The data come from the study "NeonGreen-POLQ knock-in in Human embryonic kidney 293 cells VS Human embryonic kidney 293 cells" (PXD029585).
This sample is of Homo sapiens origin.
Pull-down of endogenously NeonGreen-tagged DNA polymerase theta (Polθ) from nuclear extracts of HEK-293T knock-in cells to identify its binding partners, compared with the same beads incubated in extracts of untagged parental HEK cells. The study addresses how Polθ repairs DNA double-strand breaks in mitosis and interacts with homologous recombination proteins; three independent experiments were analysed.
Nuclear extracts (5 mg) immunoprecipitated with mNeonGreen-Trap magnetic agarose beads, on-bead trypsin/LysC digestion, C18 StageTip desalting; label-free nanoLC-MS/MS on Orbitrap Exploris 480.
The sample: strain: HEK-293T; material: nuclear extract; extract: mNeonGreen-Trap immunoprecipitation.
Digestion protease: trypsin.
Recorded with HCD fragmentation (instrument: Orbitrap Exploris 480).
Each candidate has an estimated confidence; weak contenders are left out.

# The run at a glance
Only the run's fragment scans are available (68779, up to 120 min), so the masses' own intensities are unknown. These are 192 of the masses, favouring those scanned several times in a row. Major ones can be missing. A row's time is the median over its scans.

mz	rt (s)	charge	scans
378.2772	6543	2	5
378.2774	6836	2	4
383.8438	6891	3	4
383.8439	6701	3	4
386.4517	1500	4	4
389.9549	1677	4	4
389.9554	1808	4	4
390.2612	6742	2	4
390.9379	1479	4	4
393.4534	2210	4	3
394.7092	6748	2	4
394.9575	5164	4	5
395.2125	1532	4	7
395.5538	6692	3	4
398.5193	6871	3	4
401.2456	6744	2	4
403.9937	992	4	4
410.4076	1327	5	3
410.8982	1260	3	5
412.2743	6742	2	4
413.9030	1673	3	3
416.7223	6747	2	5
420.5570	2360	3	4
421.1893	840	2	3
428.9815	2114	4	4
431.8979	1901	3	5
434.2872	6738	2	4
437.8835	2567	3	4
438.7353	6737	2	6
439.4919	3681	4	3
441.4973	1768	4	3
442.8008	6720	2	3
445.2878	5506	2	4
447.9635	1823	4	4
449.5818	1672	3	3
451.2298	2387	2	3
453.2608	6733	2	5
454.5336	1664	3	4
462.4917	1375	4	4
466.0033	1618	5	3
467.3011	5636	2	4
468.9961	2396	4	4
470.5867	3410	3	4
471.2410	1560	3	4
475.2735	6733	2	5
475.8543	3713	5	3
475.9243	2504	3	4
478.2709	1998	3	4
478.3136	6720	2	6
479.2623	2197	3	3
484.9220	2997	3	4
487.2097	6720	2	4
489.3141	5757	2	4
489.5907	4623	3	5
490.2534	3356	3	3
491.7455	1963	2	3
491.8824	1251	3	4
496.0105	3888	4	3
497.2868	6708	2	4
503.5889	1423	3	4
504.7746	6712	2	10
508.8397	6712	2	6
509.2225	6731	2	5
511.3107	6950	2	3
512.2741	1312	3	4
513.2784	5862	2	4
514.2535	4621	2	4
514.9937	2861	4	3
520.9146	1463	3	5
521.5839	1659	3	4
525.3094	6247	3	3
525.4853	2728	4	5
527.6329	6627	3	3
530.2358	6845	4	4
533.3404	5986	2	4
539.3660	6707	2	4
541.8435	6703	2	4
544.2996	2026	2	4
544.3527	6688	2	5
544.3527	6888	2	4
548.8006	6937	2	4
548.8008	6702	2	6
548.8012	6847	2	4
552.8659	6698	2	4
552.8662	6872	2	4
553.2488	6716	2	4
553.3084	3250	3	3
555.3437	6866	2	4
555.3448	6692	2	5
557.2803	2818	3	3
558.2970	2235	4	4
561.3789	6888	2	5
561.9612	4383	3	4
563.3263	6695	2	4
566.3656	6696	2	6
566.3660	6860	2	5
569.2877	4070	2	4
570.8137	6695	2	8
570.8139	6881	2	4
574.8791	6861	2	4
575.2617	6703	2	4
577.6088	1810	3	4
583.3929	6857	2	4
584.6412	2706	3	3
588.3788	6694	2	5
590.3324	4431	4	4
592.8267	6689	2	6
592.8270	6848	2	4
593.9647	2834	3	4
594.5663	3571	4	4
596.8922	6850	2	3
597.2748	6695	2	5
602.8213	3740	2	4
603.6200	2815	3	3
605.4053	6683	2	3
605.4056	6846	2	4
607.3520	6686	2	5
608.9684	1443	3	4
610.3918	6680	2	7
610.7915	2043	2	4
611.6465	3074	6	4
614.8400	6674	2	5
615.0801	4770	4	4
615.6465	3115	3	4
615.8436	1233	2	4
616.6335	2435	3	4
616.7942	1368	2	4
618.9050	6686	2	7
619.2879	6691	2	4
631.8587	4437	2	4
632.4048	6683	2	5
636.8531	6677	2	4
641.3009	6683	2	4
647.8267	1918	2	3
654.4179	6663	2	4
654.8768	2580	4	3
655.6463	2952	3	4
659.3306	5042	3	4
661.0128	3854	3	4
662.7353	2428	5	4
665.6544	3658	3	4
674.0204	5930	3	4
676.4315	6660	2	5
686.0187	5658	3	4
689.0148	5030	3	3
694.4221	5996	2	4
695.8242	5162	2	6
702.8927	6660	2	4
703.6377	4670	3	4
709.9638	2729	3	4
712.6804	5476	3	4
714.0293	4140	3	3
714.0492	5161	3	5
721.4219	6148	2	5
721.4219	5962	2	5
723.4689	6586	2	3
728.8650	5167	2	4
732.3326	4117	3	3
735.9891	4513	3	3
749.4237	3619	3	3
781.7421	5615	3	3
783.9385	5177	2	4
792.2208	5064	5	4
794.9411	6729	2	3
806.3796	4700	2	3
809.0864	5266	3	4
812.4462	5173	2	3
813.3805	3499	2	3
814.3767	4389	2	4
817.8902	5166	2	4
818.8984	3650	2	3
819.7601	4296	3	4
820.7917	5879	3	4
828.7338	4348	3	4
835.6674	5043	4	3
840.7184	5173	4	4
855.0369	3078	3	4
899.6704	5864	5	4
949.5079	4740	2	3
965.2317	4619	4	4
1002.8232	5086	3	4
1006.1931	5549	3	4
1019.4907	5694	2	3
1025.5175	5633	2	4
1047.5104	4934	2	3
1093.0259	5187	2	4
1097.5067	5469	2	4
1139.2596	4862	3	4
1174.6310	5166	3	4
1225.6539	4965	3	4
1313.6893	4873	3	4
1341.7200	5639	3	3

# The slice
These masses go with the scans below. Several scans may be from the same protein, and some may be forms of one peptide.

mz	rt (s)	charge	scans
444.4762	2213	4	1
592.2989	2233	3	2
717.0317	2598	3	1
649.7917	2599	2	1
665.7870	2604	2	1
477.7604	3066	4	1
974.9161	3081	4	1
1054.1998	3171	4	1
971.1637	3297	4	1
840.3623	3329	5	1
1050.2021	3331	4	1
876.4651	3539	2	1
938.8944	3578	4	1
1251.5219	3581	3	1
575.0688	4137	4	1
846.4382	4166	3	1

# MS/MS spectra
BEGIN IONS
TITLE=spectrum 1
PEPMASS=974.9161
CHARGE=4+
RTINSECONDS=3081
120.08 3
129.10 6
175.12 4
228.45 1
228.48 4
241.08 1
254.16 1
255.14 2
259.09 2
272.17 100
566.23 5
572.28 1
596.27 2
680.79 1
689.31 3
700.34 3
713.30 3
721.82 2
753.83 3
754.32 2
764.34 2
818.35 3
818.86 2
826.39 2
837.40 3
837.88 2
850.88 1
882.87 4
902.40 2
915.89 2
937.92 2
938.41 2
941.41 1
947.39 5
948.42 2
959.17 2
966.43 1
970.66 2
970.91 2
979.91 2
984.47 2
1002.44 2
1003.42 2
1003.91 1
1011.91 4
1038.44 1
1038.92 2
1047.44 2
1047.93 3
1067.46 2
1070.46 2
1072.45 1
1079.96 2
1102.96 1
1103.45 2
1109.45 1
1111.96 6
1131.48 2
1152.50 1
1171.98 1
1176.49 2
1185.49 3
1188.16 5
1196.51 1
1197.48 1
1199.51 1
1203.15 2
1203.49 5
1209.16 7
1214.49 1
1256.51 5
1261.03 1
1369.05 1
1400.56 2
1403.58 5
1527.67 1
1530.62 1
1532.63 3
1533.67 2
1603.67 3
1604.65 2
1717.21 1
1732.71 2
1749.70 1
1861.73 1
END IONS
Peptide: KSSVM(ox)RENENGEEEEEEAEFGEEDLFHQQGDPR - near certain
Peak identities: imm. F 120.08, y1 175.12, int EE-18 241.08, y2-18 254.16, y2-17 255.14, int EE 259.09, y2 272.17, y5 572.28, b10^2 596.27, b12-17^2 680.79, b12^2 689.31, y6 700.34, b13^2 753.83, y13^2 764.34, b14^2 818.35, y7 837.40, y14^2 837.88, b15^2 882.87, y15^2 902.40, y16^2 937.92, b16^2 947.39, precursor-17^4 970.66, precursor-17^4 isotope 970.91, y8 984.47, y17^2 1002.44, b17^2 1011.91, b18-18^2 1038.44, b18-17^2 1038.92, b18^2 1047.44, b19-18^2 1102.96, b19-17^2 1103.45, b19^2 1111.96, y19^2 1131.48, b20-18^2 1176.49, b20^2 1185.49, b31^3 1209.16, b24^2 1400.56, y13 1527.67, b26^2 1530.62

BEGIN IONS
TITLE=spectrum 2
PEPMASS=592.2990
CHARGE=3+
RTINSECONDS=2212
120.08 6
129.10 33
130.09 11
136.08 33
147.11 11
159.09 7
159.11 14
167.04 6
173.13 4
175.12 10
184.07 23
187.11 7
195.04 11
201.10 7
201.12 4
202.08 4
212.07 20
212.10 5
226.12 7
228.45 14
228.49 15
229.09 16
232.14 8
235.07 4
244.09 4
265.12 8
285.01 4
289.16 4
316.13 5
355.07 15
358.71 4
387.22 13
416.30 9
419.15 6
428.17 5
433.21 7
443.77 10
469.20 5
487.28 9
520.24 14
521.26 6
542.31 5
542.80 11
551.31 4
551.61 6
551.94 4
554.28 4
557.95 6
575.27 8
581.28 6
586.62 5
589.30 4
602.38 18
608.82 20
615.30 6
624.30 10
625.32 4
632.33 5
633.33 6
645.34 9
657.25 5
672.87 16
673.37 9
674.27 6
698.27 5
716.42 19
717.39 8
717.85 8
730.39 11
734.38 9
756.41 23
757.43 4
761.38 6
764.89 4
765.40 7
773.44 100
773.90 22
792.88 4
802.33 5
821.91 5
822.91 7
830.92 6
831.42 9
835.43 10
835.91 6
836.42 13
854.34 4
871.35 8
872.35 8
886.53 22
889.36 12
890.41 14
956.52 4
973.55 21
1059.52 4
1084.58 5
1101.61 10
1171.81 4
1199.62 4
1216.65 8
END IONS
Peptide: NNSDKDQSLGNWRIK - near certain
Peak identities: y1-18 129.10, y1-17 130.09, y1 147.11, imm. W 159.09, int SL-28 173.13, int NS-18 184.07, a2 201.10, int SL 201.12, int NS 202.08, b2-17 212.07, b2 229.09, int DQ 244.09, b3 316.13, y5^2 358.71, y6^2 387.22, y3 416.30, y7^2 443.77, y8^2 487.28, y9-18^2 542.31, y9-17^2 542.80, y9^2 551.31, y14^3 554.28, precursor-17^3 586.62, y4 602.38, y10^2 608.82, b6-17 657.25, y11^2 672.87, b6 674.27, y5 716.42, y12^2 730.39, y6-17 756.41, y13-18^2 764.89, y6 773.44, y13^2 773.90, b7 802.33, y14-18^2 821.91, y14^2 830.92, y14^2 isotope 831.42, b8-18 871.35, b8-18 isotope 872.35, y7 886.53, b8 889.36, y8-17 956.52, y8 973.55, y9-17 1084.58, y9 1101.61, y10-17 1199.62, y10 1216.65

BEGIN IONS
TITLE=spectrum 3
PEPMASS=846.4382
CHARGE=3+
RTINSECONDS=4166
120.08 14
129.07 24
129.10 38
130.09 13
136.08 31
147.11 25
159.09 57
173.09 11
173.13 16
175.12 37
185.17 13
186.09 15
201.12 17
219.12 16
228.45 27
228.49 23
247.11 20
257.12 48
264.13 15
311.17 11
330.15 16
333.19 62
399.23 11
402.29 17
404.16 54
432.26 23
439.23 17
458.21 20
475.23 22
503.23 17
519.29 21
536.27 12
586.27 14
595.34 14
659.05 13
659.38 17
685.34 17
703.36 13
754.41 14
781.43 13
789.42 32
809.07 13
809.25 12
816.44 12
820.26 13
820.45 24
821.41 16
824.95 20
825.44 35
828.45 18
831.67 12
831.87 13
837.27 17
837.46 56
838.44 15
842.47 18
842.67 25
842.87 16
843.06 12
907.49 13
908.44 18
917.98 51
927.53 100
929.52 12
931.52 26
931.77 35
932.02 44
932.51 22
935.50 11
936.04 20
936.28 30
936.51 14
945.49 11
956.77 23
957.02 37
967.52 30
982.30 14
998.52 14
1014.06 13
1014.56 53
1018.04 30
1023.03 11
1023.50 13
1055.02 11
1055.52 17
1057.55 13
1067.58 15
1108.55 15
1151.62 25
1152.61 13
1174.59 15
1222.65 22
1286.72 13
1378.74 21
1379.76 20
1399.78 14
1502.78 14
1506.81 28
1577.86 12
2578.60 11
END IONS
Peptide: AGQM(ox)VTVWAAGAGVAHSPPSTLVWK - near certain
Peak identities: b2 129.07, y1-18 129.10, y1-17 130.09, y1 147.11, imm. W 159.09, int GAG 186.09, b3 257.12, y2 333.19, b4 404.16, y3 432.26, b5-64 439.23, a5 475.23, b5 503.23, b6-18 586.27, int PPSTLV 595.34, b7-18 685.34, y16^2 789.42, y17-17^2 816.44, y17^2 824.95, y17^2 isotope 825.44, y18^2 917.98, y8 927.53, y19^2 967.52, y9 1014.56, y20^2 1018.04, y21^2 1067.58, y10 1151.62, y11 1222.65, y13 1378.74, y15 1506.81, y16 1577.86

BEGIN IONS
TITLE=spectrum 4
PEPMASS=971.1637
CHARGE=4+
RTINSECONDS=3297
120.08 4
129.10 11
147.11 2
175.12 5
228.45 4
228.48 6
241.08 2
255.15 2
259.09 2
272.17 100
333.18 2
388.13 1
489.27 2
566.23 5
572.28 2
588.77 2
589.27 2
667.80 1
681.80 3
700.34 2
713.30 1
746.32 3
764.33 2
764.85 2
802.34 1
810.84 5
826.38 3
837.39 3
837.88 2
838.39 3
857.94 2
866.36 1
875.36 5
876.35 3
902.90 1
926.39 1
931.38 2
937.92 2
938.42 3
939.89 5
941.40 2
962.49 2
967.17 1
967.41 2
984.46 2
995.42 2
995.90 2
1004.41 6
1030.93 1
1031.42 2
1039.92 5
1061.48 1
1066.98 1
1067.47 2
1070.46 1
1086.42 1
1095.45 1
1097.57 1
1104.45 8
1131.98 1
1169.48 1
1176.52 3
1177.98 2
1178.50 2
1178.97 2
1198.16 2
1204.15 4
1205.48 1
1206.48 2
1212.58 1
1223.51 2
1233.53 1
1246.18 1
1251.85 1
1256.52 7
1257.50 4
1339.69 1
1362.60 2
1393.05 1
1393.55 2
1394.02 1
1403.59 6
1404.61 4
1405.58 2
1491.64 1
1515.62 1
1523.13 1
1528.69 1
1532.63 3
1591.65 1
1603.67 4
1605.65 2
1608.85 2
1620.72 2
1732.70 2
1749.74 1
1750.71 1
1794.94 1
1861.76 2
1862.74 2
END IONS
Compared with scan 1, this peptide measures about 15.01 Da lighter. The peaks in common include that scan's y2, y5, y6, y7, y8, y13^2, y14^2 and y16^2. Moved by the same mass, divided by the ion's charge: that scan's b10^2 to 588.77, b12^2 to 681.80, b13^2 to 746.32, b14^2 to 810.84, b15^2 to 875.36.
Peptide: KSSVMRENEN(deam)GEEEEEEAEFGEEDLFHQQGDPR - very likely or KSSVMREN(deam)ENGEEEEEEAEFGEEDLFHQQGDPR - long shot
Peak identities for the leading candidate: imm. F 120.08, y1 175.12, int EE-18 241.08, y2-17 255.15, int EE 259.09, y2 272.17, int EEE 388.13, y5 572.28, b10^2 588.77, b10^2 isotope 589.27, b12^2 681.80, y6 700.34, b13^2 746.32, y13^2 764.33, b14-17^2 802.34, b14^2 810.84, y7 837.39, y14^2 837.88, y7 isotope 838.39, b15-18^2 866.36, b15^2 875.36, b16-17^2 931.38, y16^2 937.92, y16^2 isotope 938.42, b16^2 939.89, y8 984.46, b17-18^2 995.42, b17-17^2 995.90, b17^2 1004.41, b18-18^2 1030.93, b18-17^2 1031.42, b18^2 1039.92, y18^2 1066.98, b19-18^2 1095.45, y9 1097.57, b19^2 1104.45, b20-17^2 1169.48, b10 1176.52, b20^2 1177.98, b31^3 1204.15, b21^2 1206.48, y10 1212.58, b11 1233.53, y32^3 1251.85, b12 1362.60, b24^2 1393.05, b24^2 isotope 1393.55, b13 1491.64, b26^2 1523.13, y26^2 1532.63, b27^2 1591.65, b14-17 1603.67, b15-17 1732.70, b15 1749.74, b16-17 1861.76

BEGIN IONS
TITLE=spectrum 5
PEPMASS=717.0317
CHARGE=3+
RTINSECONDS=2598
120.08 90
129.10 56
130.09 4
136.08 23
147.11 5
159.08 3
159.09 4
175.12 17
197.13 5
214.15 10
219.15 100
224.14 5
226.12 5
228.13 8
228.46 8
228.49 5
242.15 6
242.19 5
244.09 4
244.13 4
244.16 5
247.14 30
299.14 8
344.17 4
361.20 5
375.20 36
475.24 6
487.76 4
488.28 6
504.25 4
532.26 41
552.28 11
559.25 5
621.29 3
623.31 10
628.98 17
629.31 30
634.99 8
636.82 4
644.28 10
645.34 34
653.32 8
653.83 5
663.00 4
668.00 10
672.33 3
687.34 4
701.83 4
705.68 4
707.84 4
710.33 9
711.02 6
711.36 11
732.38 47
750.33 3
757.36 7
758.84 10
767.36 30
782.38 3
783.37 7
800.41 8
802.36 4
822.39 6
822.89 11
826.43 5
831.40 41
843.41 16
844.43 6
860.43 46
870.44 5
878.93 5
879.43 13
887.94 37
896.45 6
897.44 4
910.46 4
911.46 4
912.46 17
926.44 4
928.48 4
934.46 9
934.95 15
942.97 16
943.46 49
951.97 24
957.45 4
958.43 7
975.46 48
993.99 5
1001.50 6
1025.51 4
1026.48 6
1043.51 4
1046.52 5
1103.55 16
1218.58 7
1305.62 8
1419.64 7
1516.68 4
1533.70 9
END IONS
Peptide: FVQLKNNSDKDQSLGNWR - near certain
Peak identities: imm. F 120.08, imm. W 159.09, y1 175.12, int QL-28 214.15, a2 219.15, int VQ 228.13, int QL 242.15, int LK 242.19, int DQ 244.09, int DK 244.13, b2 247.14, y2-17 344.17, y2 361.20, b3 375.20, y3 475.24, y4 532.26, y9^2 552.28, y16^3 634.99, b11-17^2 636.82, y5 645.34, y11^2 653.32, y17^3 668.00, y12^2 710.33, precursor-18^3 711.02, precursor-17^3 711.36, y6 732.38, y13-17^2 758.84, y13^2 767.36, b14-18^2 800.41, y14-18^2 822.39, y14-17^2 822.89, y14^2 831.40, y7-17 843.41, y7 860.43, y15-17^2 879.43, y15^2 887.94, y16-18^2 942.97, y16-17^2 943.46, y16^2 951.97, y8-18 957.45, y8-17 958.43, y8 975.46, y17^2 1001.50, b9 1046.52, y9 1103.55, y10 1218.58, y11 1305.62, y13-17 1516.68, y13 1533.70

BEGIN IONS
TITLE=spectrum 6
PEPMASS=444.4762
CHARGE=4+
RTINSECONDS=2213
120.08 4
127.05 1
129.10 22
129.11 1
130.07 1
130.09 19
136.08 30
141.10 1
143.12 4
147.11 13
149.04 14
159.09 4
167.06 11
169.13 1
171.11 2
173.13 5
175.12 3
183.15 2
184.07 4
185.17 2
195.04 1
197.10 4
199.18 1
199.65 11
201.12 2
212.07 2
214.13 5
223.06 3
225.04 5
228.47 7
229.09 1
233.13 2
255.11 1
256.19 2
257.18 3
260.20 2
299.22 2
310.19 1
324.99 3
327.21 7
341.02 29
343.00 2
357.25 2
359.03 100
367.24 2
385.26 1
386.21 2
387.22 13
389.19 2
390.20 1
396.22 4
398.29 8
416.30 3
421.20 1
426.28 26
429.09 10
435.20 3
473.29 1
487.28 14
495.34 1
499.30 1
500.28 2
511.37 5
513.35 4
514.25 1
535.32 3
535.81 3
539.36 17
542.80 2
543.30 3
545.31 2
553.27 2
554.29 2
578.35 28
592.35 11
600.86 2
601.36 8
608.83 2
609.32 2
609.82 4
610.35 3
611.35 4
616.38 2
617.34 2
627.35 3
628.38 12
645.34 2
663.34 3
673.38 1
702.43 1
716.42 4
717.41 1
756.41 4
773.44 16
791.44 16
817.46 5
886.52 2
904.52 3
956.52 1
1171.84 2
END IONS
Same neutral mass as scan 2, in a different charge state and at about the same time. Recurring here: scan 2's y3, y5, y6, y6^2, y7, y8^2, y10^2 and y14^3.
Peptide: NNSDKDQSLGNWRIK - near certain
Peak identities: y1-18 129.10, imm. R 129.11, y1-17 130.09, y1 147.11, imm. W 159.09, b2-17 212.07, b2 229.09, y2 260.20, y6^2 387.22, y3-18 398.29, y3 416.30, y8^2 487.28, y9-17^2 542.80, y9-17^2 isotope 543.30, y14^3 554.29, y10^2 608.83, y5 716.42, y6-17 756.41, y6 773.44, y7 886.52, y8-17 956.52
Further peaks fit a co-eluting peptide: GRLVLYDRPLK/3 at m/z 443.94, with b2 214.13, b3 327.21, y3 357.25, b4 426.28, y4 513.35, b5 539.36, y5 628.38, b6 702.43, y6 791.44, b7 817.46, y7 904.52

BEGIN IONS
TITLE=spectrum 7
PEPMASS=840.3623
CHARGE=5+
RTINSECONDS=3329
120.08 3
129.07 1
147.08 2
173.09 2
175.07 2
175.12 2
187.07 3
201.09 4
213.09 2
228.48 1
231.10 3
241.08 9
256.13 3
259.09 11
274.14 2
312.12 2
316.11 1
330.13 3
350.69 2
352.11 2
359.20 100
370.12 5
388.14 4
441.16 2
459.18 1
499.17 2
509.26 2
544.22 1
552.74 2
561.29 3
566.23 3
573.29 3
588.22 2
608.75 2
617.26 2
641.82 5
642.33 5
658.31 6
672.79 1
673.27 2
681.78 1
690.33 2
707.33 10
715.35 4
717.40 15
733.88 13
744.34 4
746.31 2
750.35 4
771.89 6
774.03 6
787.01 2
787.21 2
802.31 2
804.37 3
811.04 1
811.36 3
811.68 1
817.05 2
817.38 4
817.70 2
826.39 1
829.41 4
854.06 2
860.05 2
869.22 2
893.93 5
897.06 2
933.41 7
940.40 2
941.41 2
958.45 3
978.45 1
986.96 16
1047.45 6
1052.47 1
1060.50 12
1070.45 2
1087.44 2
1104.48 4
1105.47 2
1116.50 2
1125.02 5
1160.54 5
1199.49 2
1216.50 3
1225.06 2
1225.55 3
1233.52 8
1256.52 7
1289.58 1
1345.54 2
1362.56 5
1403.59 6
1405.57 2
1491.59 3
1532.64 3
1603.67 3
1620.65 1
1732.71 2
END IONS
Peptide: SSVMRENENGEEEEEEAEFGEEDLFHQQGDPRTTSR - near certain
Peak identities: imm. F 120.08, a2 147.08, int EA-28 173.09, b2 175.07, y1 175.12, int GE 187.07, int EA 201.09, int DP 213.09, int EE-28 231.10, int EE-18 241.08, b3-18 256.13, int EE 259.09, b3 274.14, int EEA-18 312.12, int GEE 316.11, int EEA 330.13, y6-17^2 350.69, y6^2 359.20, int EEE-18 370.12, int EEE 388.14, y9^2 509.26, b10-17^2 544.22, b10^2 552.74, y10^2 573.29, b11-17^2 608.75, b11^2 617.26, y11^2 641.82, y17^3 658.31, b12-18^2 672.79, b12-17^2 673.27, b12^2 681.78, b6 690.33, y18^3 707.33, y12^2 715.35, y6 717.40, b13^2 746.31, y19^3 750.35, y13^2 771.89, y20^3 774.03, b14-17^2 802.31, b7 804.37, y21^3 817.05, y21^3 isotope 817.38, y14^2 829.41, y22^3 860.05, y15^2 893.93, b8 933.41, y16^2 958.45, y17-17^2 978.45, y17^2 986.96, b9 1047.45, y18^2 1060.50, b10-17 1087.44, b10 1104.48, y19-17^2 1116.50, y19^2 1125.02, y20^2 1160.54, b11-17 1216.50, y21^2 1225.06, b11 1233.52, y22^2 1289.58, b12-17 1345.54, b12 1362.56, b13 1491.59, b14 1620.65, b30-17^2 1732.71

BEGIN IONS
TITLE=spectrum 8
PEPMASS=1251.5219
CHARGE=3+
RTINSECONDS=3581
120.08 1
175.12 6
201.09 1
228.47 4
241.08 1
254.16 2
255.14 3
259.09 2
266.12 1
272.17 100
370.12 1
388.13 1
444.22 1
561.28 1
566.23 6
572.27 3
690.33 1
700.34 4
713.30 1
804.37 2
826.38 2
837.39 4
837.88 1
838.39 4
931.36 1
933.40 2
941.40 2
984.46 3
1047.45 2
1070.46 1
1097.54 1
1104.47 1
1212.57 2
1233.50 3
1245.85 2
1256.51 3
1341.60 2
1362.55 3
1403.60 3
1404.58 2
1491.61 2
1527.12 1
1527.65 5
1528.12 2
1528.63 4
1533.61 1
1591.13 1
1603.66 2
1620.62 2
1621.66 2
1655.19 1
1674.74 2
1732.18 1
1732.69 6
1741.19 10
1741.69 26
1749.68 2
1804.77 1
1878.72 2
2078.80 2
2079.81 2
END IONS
Compared with scan 7, the neutral mass is about 445.23 Da lighter. Shared peaks include that scan's b8, b9, b10, b11, b12, b13, b14 and y1. Shifted by that mass, divided by the ion's charge: that scan's y6 to 272.17 (y2 here), y18^2 to 837.88 (y14^2 here).
Peptide: SSVMRENENGEEEEEEAEFGEEDLFHQQGDPR - near certain
Peak identities: imm. F 120.08, y1 175.12, int EA 201.09, int EE-18 241.08, y2-18 254.16, y2-17 255.14, int EE 259.09, int HQ 266.12, y2 272.17, int EEE-18 370.12, int EEE 388.13, y4 444.22, b5 561.28, y5 572.27, b6 690.33, y6 700.34, b7 804.37, y7 837.39, y14^2 837.88, y7 isotope 838.39, b16-17^2 931.36, b8 933.40, y8 984.46, b9 1047.45, y9 1097.54, b10 1104.47, y10 1212.57, b11 1233.50, precursor-17^3 1245.85, y11 1341.60, b12 1362.55, b13 1491.61, b26^2 1527.12, b27^2 1591.13, b14 1620.62, b28^2 1655.19, y14 1674.74, b30-18^2 1732.18, b30-18^2 isotope 1732.69, b30^2 1741.19, b30^2 isotope 1741.69, b15 1749.68, b16 1878.72, b18 2078.80, b18 isotope 2079.81

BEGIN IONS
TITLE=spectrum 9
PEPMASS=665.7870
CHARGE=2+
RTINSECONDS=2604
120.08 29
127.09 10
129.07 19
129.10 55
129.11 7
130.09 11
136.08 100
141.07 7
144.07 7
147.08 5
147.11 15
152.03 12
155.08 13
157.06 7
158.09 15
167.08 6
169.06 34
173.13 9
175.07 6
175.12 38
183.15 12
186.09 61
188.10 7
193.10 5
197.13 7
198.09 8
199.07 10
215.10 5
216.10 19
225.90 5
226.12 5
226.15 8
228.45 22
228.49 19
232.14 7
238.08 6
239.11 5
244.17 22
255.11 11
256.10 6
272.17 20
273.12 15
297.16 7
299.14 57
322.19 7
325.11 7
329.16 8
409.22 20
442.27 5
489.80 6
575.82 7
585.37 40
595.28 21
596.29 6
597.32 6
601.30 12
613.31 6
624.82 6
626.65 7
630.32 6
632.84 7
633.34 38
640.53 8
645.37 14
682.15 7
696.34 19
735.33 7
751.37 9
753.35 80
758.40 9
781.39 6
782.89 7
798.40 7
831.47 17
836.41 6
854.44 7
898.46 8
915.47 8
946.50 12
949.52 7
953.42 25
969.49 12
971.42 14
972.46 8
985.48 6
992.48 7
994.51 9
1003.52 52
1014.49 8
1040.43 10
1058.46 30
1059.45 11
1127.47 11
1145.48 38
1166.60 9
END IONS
Peptide: GQSSW(diox)GTGESFR - very likely
Peak identities: imm. F 120.08, imm. R 129.11, a2 158.09, b2-17 169.06, y1 175.12, b2 186.09, int GTG-18 198.09, int GTG 216.10, b3-18 255.11, b3-17 256.10, b3 273.12, y2 322.19, y3 409.22, y5 595.28, y6 696.34, y7 753.35, y8-18 953.42, y8 971.42, y9-18 1040.43, y9 1058.46, y10-18 1127.47, y10 1145.48

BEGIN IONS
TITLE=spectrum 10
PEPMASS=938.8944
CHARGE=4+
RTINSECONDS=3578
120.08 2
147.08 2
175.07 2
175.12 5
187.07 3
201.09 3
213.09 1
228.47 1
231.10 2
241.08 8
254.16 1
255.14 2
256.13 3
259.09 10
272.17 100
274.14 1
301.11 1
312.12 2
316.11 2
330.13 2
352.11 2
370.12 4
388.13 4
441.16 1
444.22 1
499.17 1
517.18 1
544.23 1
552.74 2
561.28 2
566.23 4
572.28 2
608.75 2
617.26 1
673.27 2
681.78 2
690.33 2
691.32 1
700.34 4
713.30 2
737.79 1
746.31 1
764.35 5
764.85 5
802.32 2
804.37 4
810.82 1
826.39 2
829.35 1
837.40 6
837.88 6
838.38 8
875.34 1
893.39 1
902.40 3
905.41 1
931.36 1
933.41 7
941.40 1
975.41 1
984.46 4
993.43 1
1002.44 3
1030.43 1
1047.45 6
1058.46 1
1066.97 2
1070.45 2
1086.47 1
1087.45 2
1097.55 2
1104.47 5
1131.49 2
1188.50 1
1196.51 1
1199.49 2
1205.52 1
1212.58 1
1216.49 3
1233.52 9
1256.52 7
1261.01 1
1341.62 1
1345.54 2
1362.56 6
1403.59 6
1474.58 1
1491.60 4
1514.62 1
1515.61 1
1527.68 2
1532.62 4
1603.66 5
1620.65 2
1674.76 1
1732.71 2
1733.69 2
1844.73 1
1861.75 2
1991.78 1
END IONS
The same neutral mass as scan 8, in a different charge state and at about the same time. The peaks in common include that scan's y6, y7, y8, y9, y10, y11, y14 and y14^2.
Peptide: SSVMRENENGEEEEEEAEFGEEDLFHQQGDPR - near certain
Peak identities: imm. F 120.08, a2 147.08, b2 175.07, y1 175.12, int GE 187.07, int EA 201.09, int DP 213.09, int EE-28 231.10, int EE-18 241.08, y2-18 254.16, y2-17 255.14, b3-18 256.13, int EE 259.09, y2 272.17, b3 274.14, int ENG 301.11, int EEA-18 312.12, int GEE 316.11, int EEA 330.13, int EEE-18 370.12, int EEE 388.13, y4 444.22, int EEEE 517.18, b10-17^2 544.23, b10^2 552.74, b5 561.28, y5 572.28, b11-17^2 608.75, b11^2 617.26, b12-17^2 673.27, b12^2 681.78, b6 690.33, y6 700.34, b13-17^2 737.79, b13^2 746.31, y13^2 764.35, y13^2 isotope 764.85, b14-17^2 802.32, b7 804.37, b14^2 810.82, y7 837.40, y14^2 837.88, y14^2 isotope 838.38, b15^2 875.34, y15-18^2 893.39, y15^2 902.40, a8 905.41, b16-17^2 931.36, b8 933.41, y8 984.46, y17-18^2 993.43, y17^2 1002.44, b9-17 1030.43, b9 1047.45, y18^2 1066.97, b10-18 1086.47, b10-17 1087.45, y9 1097.55, b10 1104.47, y19^2 1131.49, a11 1205.52, y10 1212.58, b11-17 1216.49, b11 1233.52, y11 1341.62, b12-17 1345.54, b12 1362.56, b13-17 1474.58, b13 1491.60, y13 1527.68, b14 1620.65, y14 1674.76

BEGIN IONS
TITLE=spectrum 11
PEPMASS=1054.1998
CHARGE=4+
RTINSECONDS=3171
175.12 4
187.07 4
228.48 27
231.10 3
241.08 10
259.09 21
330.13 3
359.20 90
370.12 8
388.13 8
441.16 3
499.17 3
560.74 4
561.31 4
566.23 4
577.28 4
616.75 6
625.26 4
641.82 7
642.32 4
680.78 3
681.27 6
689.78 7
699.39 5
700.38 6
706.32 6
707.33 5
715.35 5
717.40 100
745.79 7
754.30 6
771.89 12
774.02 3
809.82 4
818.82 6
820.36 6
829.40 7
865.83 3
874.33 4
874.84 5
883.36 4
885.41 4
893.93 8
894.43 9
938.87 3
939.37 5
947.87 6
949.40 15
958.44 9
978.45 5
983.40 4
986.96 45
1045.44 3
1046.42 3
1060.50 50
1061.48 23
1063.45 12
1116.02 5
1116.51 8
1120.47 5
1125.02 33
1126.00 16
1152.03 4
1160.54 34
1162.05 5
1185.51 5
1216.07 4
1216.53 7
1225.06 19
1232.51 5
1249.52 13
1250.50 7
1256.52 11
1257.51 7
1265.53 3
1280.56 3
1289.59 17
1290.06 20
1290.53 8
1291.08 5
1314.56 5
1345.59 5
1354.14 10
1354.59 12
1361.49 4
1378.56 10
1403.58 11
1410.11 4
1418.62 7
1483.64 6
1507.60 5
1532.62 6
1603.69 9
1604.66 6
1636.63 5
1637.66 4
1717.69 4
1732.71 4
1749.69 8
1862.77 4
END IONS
Against scan 7, this peptide measures about 15.99 Da heavier. The peaks in common include that scan's y17^2, y18^2, y18^3, y19^2, y20^2, y20^3, y21^2 and y22^2. Shifted by that mass: scan 7's b6 to 706.32, b7 to 820.36, b8 to 949.40, b9 to 1063.45, b10 to 1120.47.
Peptide: SSVM(ox)RENENGEEEEEEAEFGEEDLFHQQGDPRTTSR - near certain
Peak identities: y1 175.12, int GE 187.07, int EE-28 231.10, int EE-18 241.08, int EE 259.09, int EEA 330.13, y6^2 359.20, int EEE-18 370.12, int EEE 388.13, b10^2 560.74, b5 577.28, b11-17^2 616.75, b11^2 625.26, y11^2 641.82, b6-64 642.32, b12-18^2 680.78, b12-17^2 681.27, b12^2 689.78, y6-18 699.39, y6-17 700.38, b6 706.32, y18^3 707.33, y12^2 715.35, y6 717.40, b13-17^2 745.79, b13^2 754.30, y13^2 771.89, y20^3 774.02, b14-18^2 809.82, b14^2 818.82, b7 820.36, y14^2 829.40, b15-18^2 874.33, b15-17^2 874.84, b15^2 883.36, y15-17^2 885.41, y15^2 893.93, b16-18^2 938.87, b16-17^2 939.37, b16^2 947.87, b8 949.40, y16^2 958.44, y17-17^2 978.45, b17^2 983.40, y17^2 986.96, b9-18 1045.44, b9-17 1046.42, y18^2 1060.50, b9 1063.45, y19-18^2 1116.02, y19-17^2 1116.51, b10 1120.47, y19^2 1125.02, y20-17^2 1152.03, y20^2 1160.54, b11-64 1185.51, y21-18^2 1216.07, y21-17^2 1216.53, y21^2 1225.06, b11-17 1232.51, b11 1249.52, y22-18^2 1280.56, y22^2 1289.59, b12-64 1314.56, y23-17^2 1345.59, b12 1378.56, y24-17^2 1410.11, y24^2 1418.62, b13 1507.60, b14 1636.63

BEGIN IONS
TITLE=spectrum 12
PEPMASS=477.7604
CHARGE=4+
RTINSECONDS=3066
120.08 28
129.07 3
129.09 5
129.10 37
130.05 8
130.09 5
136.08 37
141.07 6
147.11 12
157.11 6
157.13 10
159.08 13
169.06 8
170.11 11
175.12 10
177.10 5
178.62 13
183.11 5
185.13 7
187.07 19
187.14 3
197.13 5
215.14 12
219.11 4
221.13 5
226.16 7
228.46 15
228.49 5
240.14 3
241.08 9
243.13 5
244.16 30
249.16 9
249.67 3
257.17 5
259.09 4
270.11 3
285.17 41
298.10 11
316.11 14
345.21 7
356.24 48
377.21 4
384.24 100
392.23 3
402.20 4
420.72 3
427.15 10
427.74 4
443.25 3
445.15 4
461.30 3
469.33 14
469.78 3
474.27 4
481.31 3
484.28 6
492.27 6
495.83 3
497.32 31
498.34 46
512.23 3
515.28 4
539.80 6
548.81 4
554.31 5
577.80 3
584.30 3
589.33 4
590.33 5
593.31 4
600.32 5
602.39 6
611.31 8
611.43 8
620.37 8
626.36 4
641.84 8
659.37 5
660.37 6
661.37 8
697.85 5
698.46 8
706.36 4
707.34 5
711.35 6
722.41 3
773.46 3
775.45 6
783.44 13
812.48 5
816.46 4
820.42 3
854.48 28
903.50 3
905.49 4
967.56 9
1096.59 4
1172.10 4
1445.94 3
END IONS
Peptide: RQVLEGEEIAYKFTPK - near certain
Peak identities: imm. F 120.08, y1-18 129.10, y1-17 130.09, imm. Y 136.08, y1 147.11, int IA-28 157.13, int EG-28 159.08, int EG-18 169.06, int IA 185.13, int EG 187.07, int LE-28 215.14, y2-18 226.16, int EE-18 241.08, int LE 243.13, y2 244.16, b4^2 249.16, a2 257.17, int EE 259.09, b2 285.17, int EGE-18 298.10, int EGE 316.11, y3 345.21, a3 356.24, b3 384.24, y6^2 392.23, y7^2 427.74, int EGEE 445.15, a4 469.33, y4-18 474.27, y8^2 484.28, b4 497.32, y9-18^2 539.80, y9^2 548.81, y5 620.37, b5 626.36, y11^2 641.84, y12-17^2 697.85, y12^2 706.36, y6 783.44, y7 854.48, y8 967.56, y9 1096.59

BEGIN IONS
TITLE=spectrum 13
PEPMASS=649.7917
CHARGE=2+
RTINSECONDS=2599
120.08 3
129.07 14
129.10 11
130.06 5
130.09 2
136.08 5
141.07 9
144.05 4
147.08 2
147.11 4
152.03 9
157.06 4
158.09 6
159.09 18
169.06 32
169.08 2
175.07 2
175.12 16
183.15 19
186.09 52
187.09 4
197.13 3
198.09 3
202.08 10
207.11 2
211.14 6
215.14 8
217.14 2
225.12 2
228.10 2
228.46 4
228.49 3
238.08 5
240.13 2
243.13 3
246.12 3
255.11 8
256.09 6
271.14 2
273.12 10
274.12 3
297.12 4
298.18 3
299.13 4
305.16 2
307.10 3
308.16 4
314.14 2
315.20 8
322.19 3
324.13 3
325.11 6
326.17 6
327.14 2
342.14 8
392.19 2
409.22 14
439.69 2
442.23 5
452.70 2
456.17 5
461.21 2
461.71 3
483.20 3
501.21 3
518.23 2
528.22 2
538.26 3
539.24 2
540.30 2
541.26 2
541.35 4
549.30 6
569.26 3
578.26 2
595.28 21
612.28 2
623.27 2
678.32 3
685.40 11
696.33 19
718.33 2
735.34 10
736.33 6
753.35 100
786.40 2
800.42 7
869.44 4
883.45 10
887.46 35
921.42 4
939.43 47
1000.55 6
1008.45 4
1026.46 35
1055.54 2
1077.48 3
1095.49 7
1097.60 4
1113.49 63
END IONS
Relative to scan 9, this peptide measures about 31.99 Da lighter. Shared peaks include scan 9's b2, b3, y1, y2, y3, y5, y6 and y7. Shifted by that mass: that scan's y8 to 939.43, y9 to 1026.46, y10 to 1113.49.
Peptide: GQSSWGTGESFR - near certain
Peak identities: imm. F 120.08, int SS-28 147.08, int SS-18 157.06, a2 158.09, imm. W 159.09, b2-17 169.06, int SS 175.07, y1 175.12, b2 186.09, int SW-28 246.12, b3-18 255.11, b3-17 256.09, b3 273.12, int SW 274.12, y2-17 305.16, y2 322.19, b4-18 342.14, y3-17 392.19, y3 409.22, y8-18^2 461.21, y8-17^2 461.71, b5-18 528.22, y4 538.26, y5-17 578.26, y5 595.28, y11-18^2 612.28, y6-18 678.32, y6 696.33, y7-18 735.34, y7-17 736.33, y7 753.35, y8-18 921.42, y8 939.43, y9-18 1008.45, y9 1026.46, y10-18 1095.49, y10 1113.49

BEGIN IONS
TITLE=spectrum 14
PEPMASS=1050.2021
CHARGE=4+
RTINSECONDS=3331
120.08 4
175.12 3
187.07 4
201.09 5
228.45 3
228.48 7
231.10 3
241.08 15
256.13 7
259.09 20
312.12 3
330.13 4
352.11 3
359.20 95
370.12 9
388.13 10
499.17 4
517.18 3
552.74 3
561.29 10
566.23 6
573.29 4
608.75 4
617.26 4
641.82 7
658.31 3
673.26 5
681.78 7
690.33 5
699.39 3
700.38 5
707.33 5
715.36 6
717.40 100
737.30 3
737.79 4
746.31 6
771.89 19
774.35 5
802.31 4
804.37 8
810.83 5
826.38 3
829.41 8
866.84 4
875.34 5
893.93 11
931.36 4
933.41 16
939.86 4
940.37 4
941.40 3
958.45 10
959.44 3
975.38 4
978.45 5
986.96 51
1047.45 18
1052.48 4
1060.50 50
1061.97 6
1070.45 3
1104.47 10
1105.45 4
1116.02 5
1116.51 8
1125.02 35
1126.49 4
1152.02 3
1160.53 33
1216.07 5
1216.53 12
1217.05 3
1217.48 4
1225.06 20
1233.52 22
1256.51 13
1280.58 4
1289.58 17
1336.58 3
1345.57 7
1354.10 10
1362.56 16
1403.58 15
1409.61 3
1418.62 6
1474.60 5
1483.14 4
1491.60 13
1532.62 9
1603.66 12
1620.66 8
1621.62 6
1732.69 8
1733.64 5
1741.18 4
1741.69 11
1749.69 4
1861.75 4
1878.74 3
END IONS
The same neutral mass as scan 7, at another charge and at about the same time. The peaks in common include that scan's y17^2, y17^3, y18^2, y18^3, y19^2, y20^2, y21^2 and y22^2.
Peptide: SSVMRENENGEEEEEEAEFGEEDLFHQQGDPRTTSR - near certain
Peak identities: imm. F 120.08, y1 175.12, int GE 187.07, int EA 201.09, int EE-28 231.10, int EE-18 241.08, b3-18 256.13, int EE 259.09, int EEA-18 312.12, int EEA 330.13, y6^2 359.20, int EEE-18 370.12, int EEE 388.13, int EEEE 517.18, b10^2 552.74, y10^2 573.29, b11-17^2 608.75, b11^2 617.26, y11^2 641.82, y17^3 658.31, b12-17^2 673.26, b12^2 681.78, b6 690.33, y6-18 699.39, y6-17 700.38, y18^3 707.33, y12^2 715.36, y6 717.40, b13-18^2 737.30, b13-17^2 737.79, b13^2 746.31, y13^2 771.89, b14-17^2 802.31, b7 804.37, b14^2 810.83, y14^2 829.41, b15-17^2 866.84, b15^2 875.34, y15^2 893.93, b16-17^2 931.36, b8 933.41, b16^2 939.86, y16^2 958.45, b17^2 975.38, y17-17^2 978.45, y17^2 986.96, b9 1047.45, y18^2 1060.50, b10 1104.47, y19-18^2 1116.02, y19-17^2 1116.51, y19^2 1125.02, y20-17^2 1152.02, y20^2 1160.53, y21-17^2 1216.53, y21^2 1225.06, b11 1233.52, y22-18^2 1280.58, y22^2 1289.58, y23^2 1354.10, b12 1362.56, y24-18^2 1409.61, y24^2 1418.62, y25^2 1483.14, b13 1491.60, b14 1620.66, b30^2 1741.18, b30^2 isotope 1741.69, b15 1749.69, b16 1878.74

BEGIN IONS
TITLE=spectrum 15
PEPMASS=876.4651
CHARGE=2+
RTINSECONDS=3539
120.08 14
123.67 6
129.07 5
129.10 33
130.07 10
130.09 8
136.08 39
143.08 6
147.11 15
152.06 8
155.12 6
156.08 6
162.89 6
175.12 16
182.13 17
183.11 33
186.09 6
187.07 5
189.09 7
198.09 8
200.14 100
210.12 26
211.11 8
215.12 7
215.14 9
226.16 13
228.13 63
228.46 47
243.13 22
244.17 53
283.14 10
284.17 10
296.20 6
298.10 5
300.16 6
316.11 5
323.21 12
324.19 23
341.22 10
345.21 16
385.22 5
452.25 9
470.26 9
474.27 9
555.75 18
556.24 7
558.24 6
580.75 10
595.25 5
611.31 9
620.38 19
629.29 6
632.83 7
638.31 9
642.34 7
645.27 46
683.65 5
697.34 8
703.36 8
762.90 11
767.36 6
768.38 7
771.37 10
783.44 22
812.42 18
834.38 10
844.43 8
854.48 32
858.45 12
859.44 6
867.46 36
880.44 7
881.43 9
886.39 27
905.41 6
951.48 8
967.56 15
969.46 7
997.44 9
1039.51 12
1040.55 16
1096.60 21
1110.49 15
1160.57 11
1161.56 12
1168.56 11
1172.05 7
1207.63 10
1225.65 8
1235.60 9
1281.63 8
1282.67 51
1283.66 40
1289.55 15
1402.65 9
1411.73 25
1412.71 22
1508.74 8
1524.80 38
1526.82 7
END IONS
Relative to scan 12, this peptide measures about 156.10 Da lighter. Shared peaks include that scan's y1, y2, y3, y5, y6, y7, y8 and y9. Moved by the same mass: that scan's b3 to 228.13 (b2 here), b4 to 341.22 (b3 here), b5 to 470.26 (b4 here).
Peptide: QVLEGEEIAYKFTPK - near certain
Peak identities: imm. F 120.08, y1-18 129.10, y1-17 130.09, imm. Y 136.08, y1 147.11, int EG 187.07, a2 200.14, b2-18 210.12, b2-17 211.11, int LE-28 215.14, y2-18 226.16, b2 228.13, int LE 243.13, y2 244.17, int LEG 300.16, b3-18 323.21, b3-17 324.19, b3 341.22, y3 345.21, b4-18 452.25, b4 470.26, y4-18 474.27, y5 620.38, y11-18^2 632.83, b6-18 638.31, y13^2 762.90, b7-18 767.36, y6 783.44, y7 854.48, precursor-18^2 867.46, b8-18 880.44, b8-17 881.43, b9-18 951.48, y8 967.56, y9 1096.60, y10-18 1207.63, y10 1225.65, y11 1282.67, y13 1524.80

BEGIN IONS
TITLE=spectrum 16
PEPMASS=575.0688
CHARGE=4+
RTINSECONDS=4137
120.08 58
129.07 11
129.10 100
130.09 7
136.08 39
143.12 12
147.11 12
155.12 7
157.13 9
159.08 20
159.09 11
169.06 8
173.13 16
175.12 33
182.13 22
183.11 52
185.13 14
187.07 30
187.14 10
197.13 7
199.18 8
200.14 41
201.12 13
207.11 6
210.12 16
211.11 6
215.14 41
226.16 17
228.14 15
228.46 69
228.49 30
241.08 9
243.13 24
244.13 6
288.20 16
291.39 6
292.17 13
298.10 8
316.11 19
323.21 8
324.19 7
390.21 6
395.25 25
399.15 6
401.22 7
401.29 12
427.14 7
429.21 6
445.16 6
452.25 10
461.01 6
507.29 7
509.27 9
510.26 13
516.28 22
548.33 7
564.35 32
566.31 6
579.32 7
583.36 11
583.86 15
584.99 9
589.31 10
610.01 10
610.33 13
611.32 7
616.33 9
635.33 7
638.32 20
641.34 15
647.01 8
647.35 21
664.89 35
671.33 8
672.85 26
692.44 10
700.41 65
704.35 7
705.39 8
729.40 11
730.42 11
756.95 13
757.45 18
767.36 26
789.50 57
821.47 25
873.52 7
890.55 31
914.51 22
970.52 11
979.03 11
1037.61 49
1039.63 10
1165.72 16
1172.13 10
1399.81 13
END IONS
Compared with scan 15, this peptide measures about 545.33 Da heavier. The peaks in common include that scan's b2. Moved by the same mass: that scan's y1 to 692.44 (y5 here), y2 to 789.50 (y6 here), y3 to 890.55 (y7 here), y5 to 1165.72 (y9 here), y7 to 1399.81 (y11 here).
Peptide: QVLEGEEIAYKFTPKYILR - near certain
Peak identities: imm. F 120.08, imm. Y 136.08, int IA-28 157.13, int EG-28 159.08, int EG-18 169.06, y1 175.12, int IA 185.13, int EG 187.07, a2 200.14, b2-18 210.12, b2-17 211.11, int LE-28 215.14, int PK 226.16, b2 228.14, int LE 243.13, y2 288.20, int YK 292.17, int EGE-18 298.10, int EGE 316.11, b3-18 323.21, b3-17 324.19, y6^2 395.25, y3 401.29, int EGEE 445.16, b4-18 452.25, b5-18 509.27, b5-17 510.26, y4 564.35, y9^2 583.36, y9^2 isotope 583.86, y15^3 610.01, b6-18 638.32, y10^2 664.89, y5 692.44, y11^2 700.41, y12^2 756.95, y12^2 isotope 757.45, b7-18 767.36, y6 789.50, y13^2 821.47, y7-17 873.52, y7 890.55, y15^2 914.51, y16-17^2 970.52, y16^2 979.03, y8 1037.61, y9 1165.72, y11 1399.81

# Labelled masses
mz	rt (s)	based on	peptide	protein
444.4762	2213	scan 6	NNSDKDQSLGNWRIK	LMNB2
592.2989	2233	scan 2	NNSDKDQSLGNWRIK	LMNB2
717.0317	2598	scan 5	FVQLKNNSDKDQSLGNWR	LMNB2
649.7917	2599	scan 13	GQSSWGTGESFR	LMNB2
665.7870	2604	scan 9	GQSSW(diox)GTGESFR	LMNB2
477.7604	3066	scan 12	RQVLEGEEIAYKFTPK	LMNB2
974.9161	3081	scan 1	KSSVM(ox)RENENGEEEEEEAEFGEEDLFHQQGDPR	LMNB2
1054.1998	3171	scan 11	SSVM(ox)RENENGEEEEEEAEFGEEDLFHQQGDPRTTSR	LMNB2
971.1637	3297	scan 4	KSSVMRENEN(deam)GEEEEEEAEFGEEDLFHQQGDPR (site uncertain)	LMNB2
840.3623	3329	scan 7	SSVMRENENGEEEEEEAEFGEEDLFHQQGDPRTTSR	LMNB2
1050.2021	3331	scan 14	SSVMRENENGEEEEEEAEFGEEDLFHQQGDPRTTSR	LMNB2
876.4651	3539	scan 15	QVLEGEEIAYKFTPK	LMNB2
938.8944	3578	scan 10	SSVMRENENGEEEEEEAEFGEEDLFHQQGDPR	LMNB2
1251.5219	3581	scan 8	SSVMRENENGEEEEEEAEFGEEDLFHQQGDPR	LMNB2
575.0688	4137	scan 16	QVLEGEEIAYKFTPKYILR	LMNB2
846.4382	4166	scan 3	AGQM(ox)VTVWAAGAGVAHSPPSTLVWK	LMNB2

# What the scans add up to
- Scans 1, 2, 3, 4, 5, 6, 7, 8, 9, 10, 11, 12, 13, 14, 15 and 16: 10 peptides of Lamin-B2 (LMNB2, Q03252). These scans cover residues 485-561 and 579-615 of its 620 residues.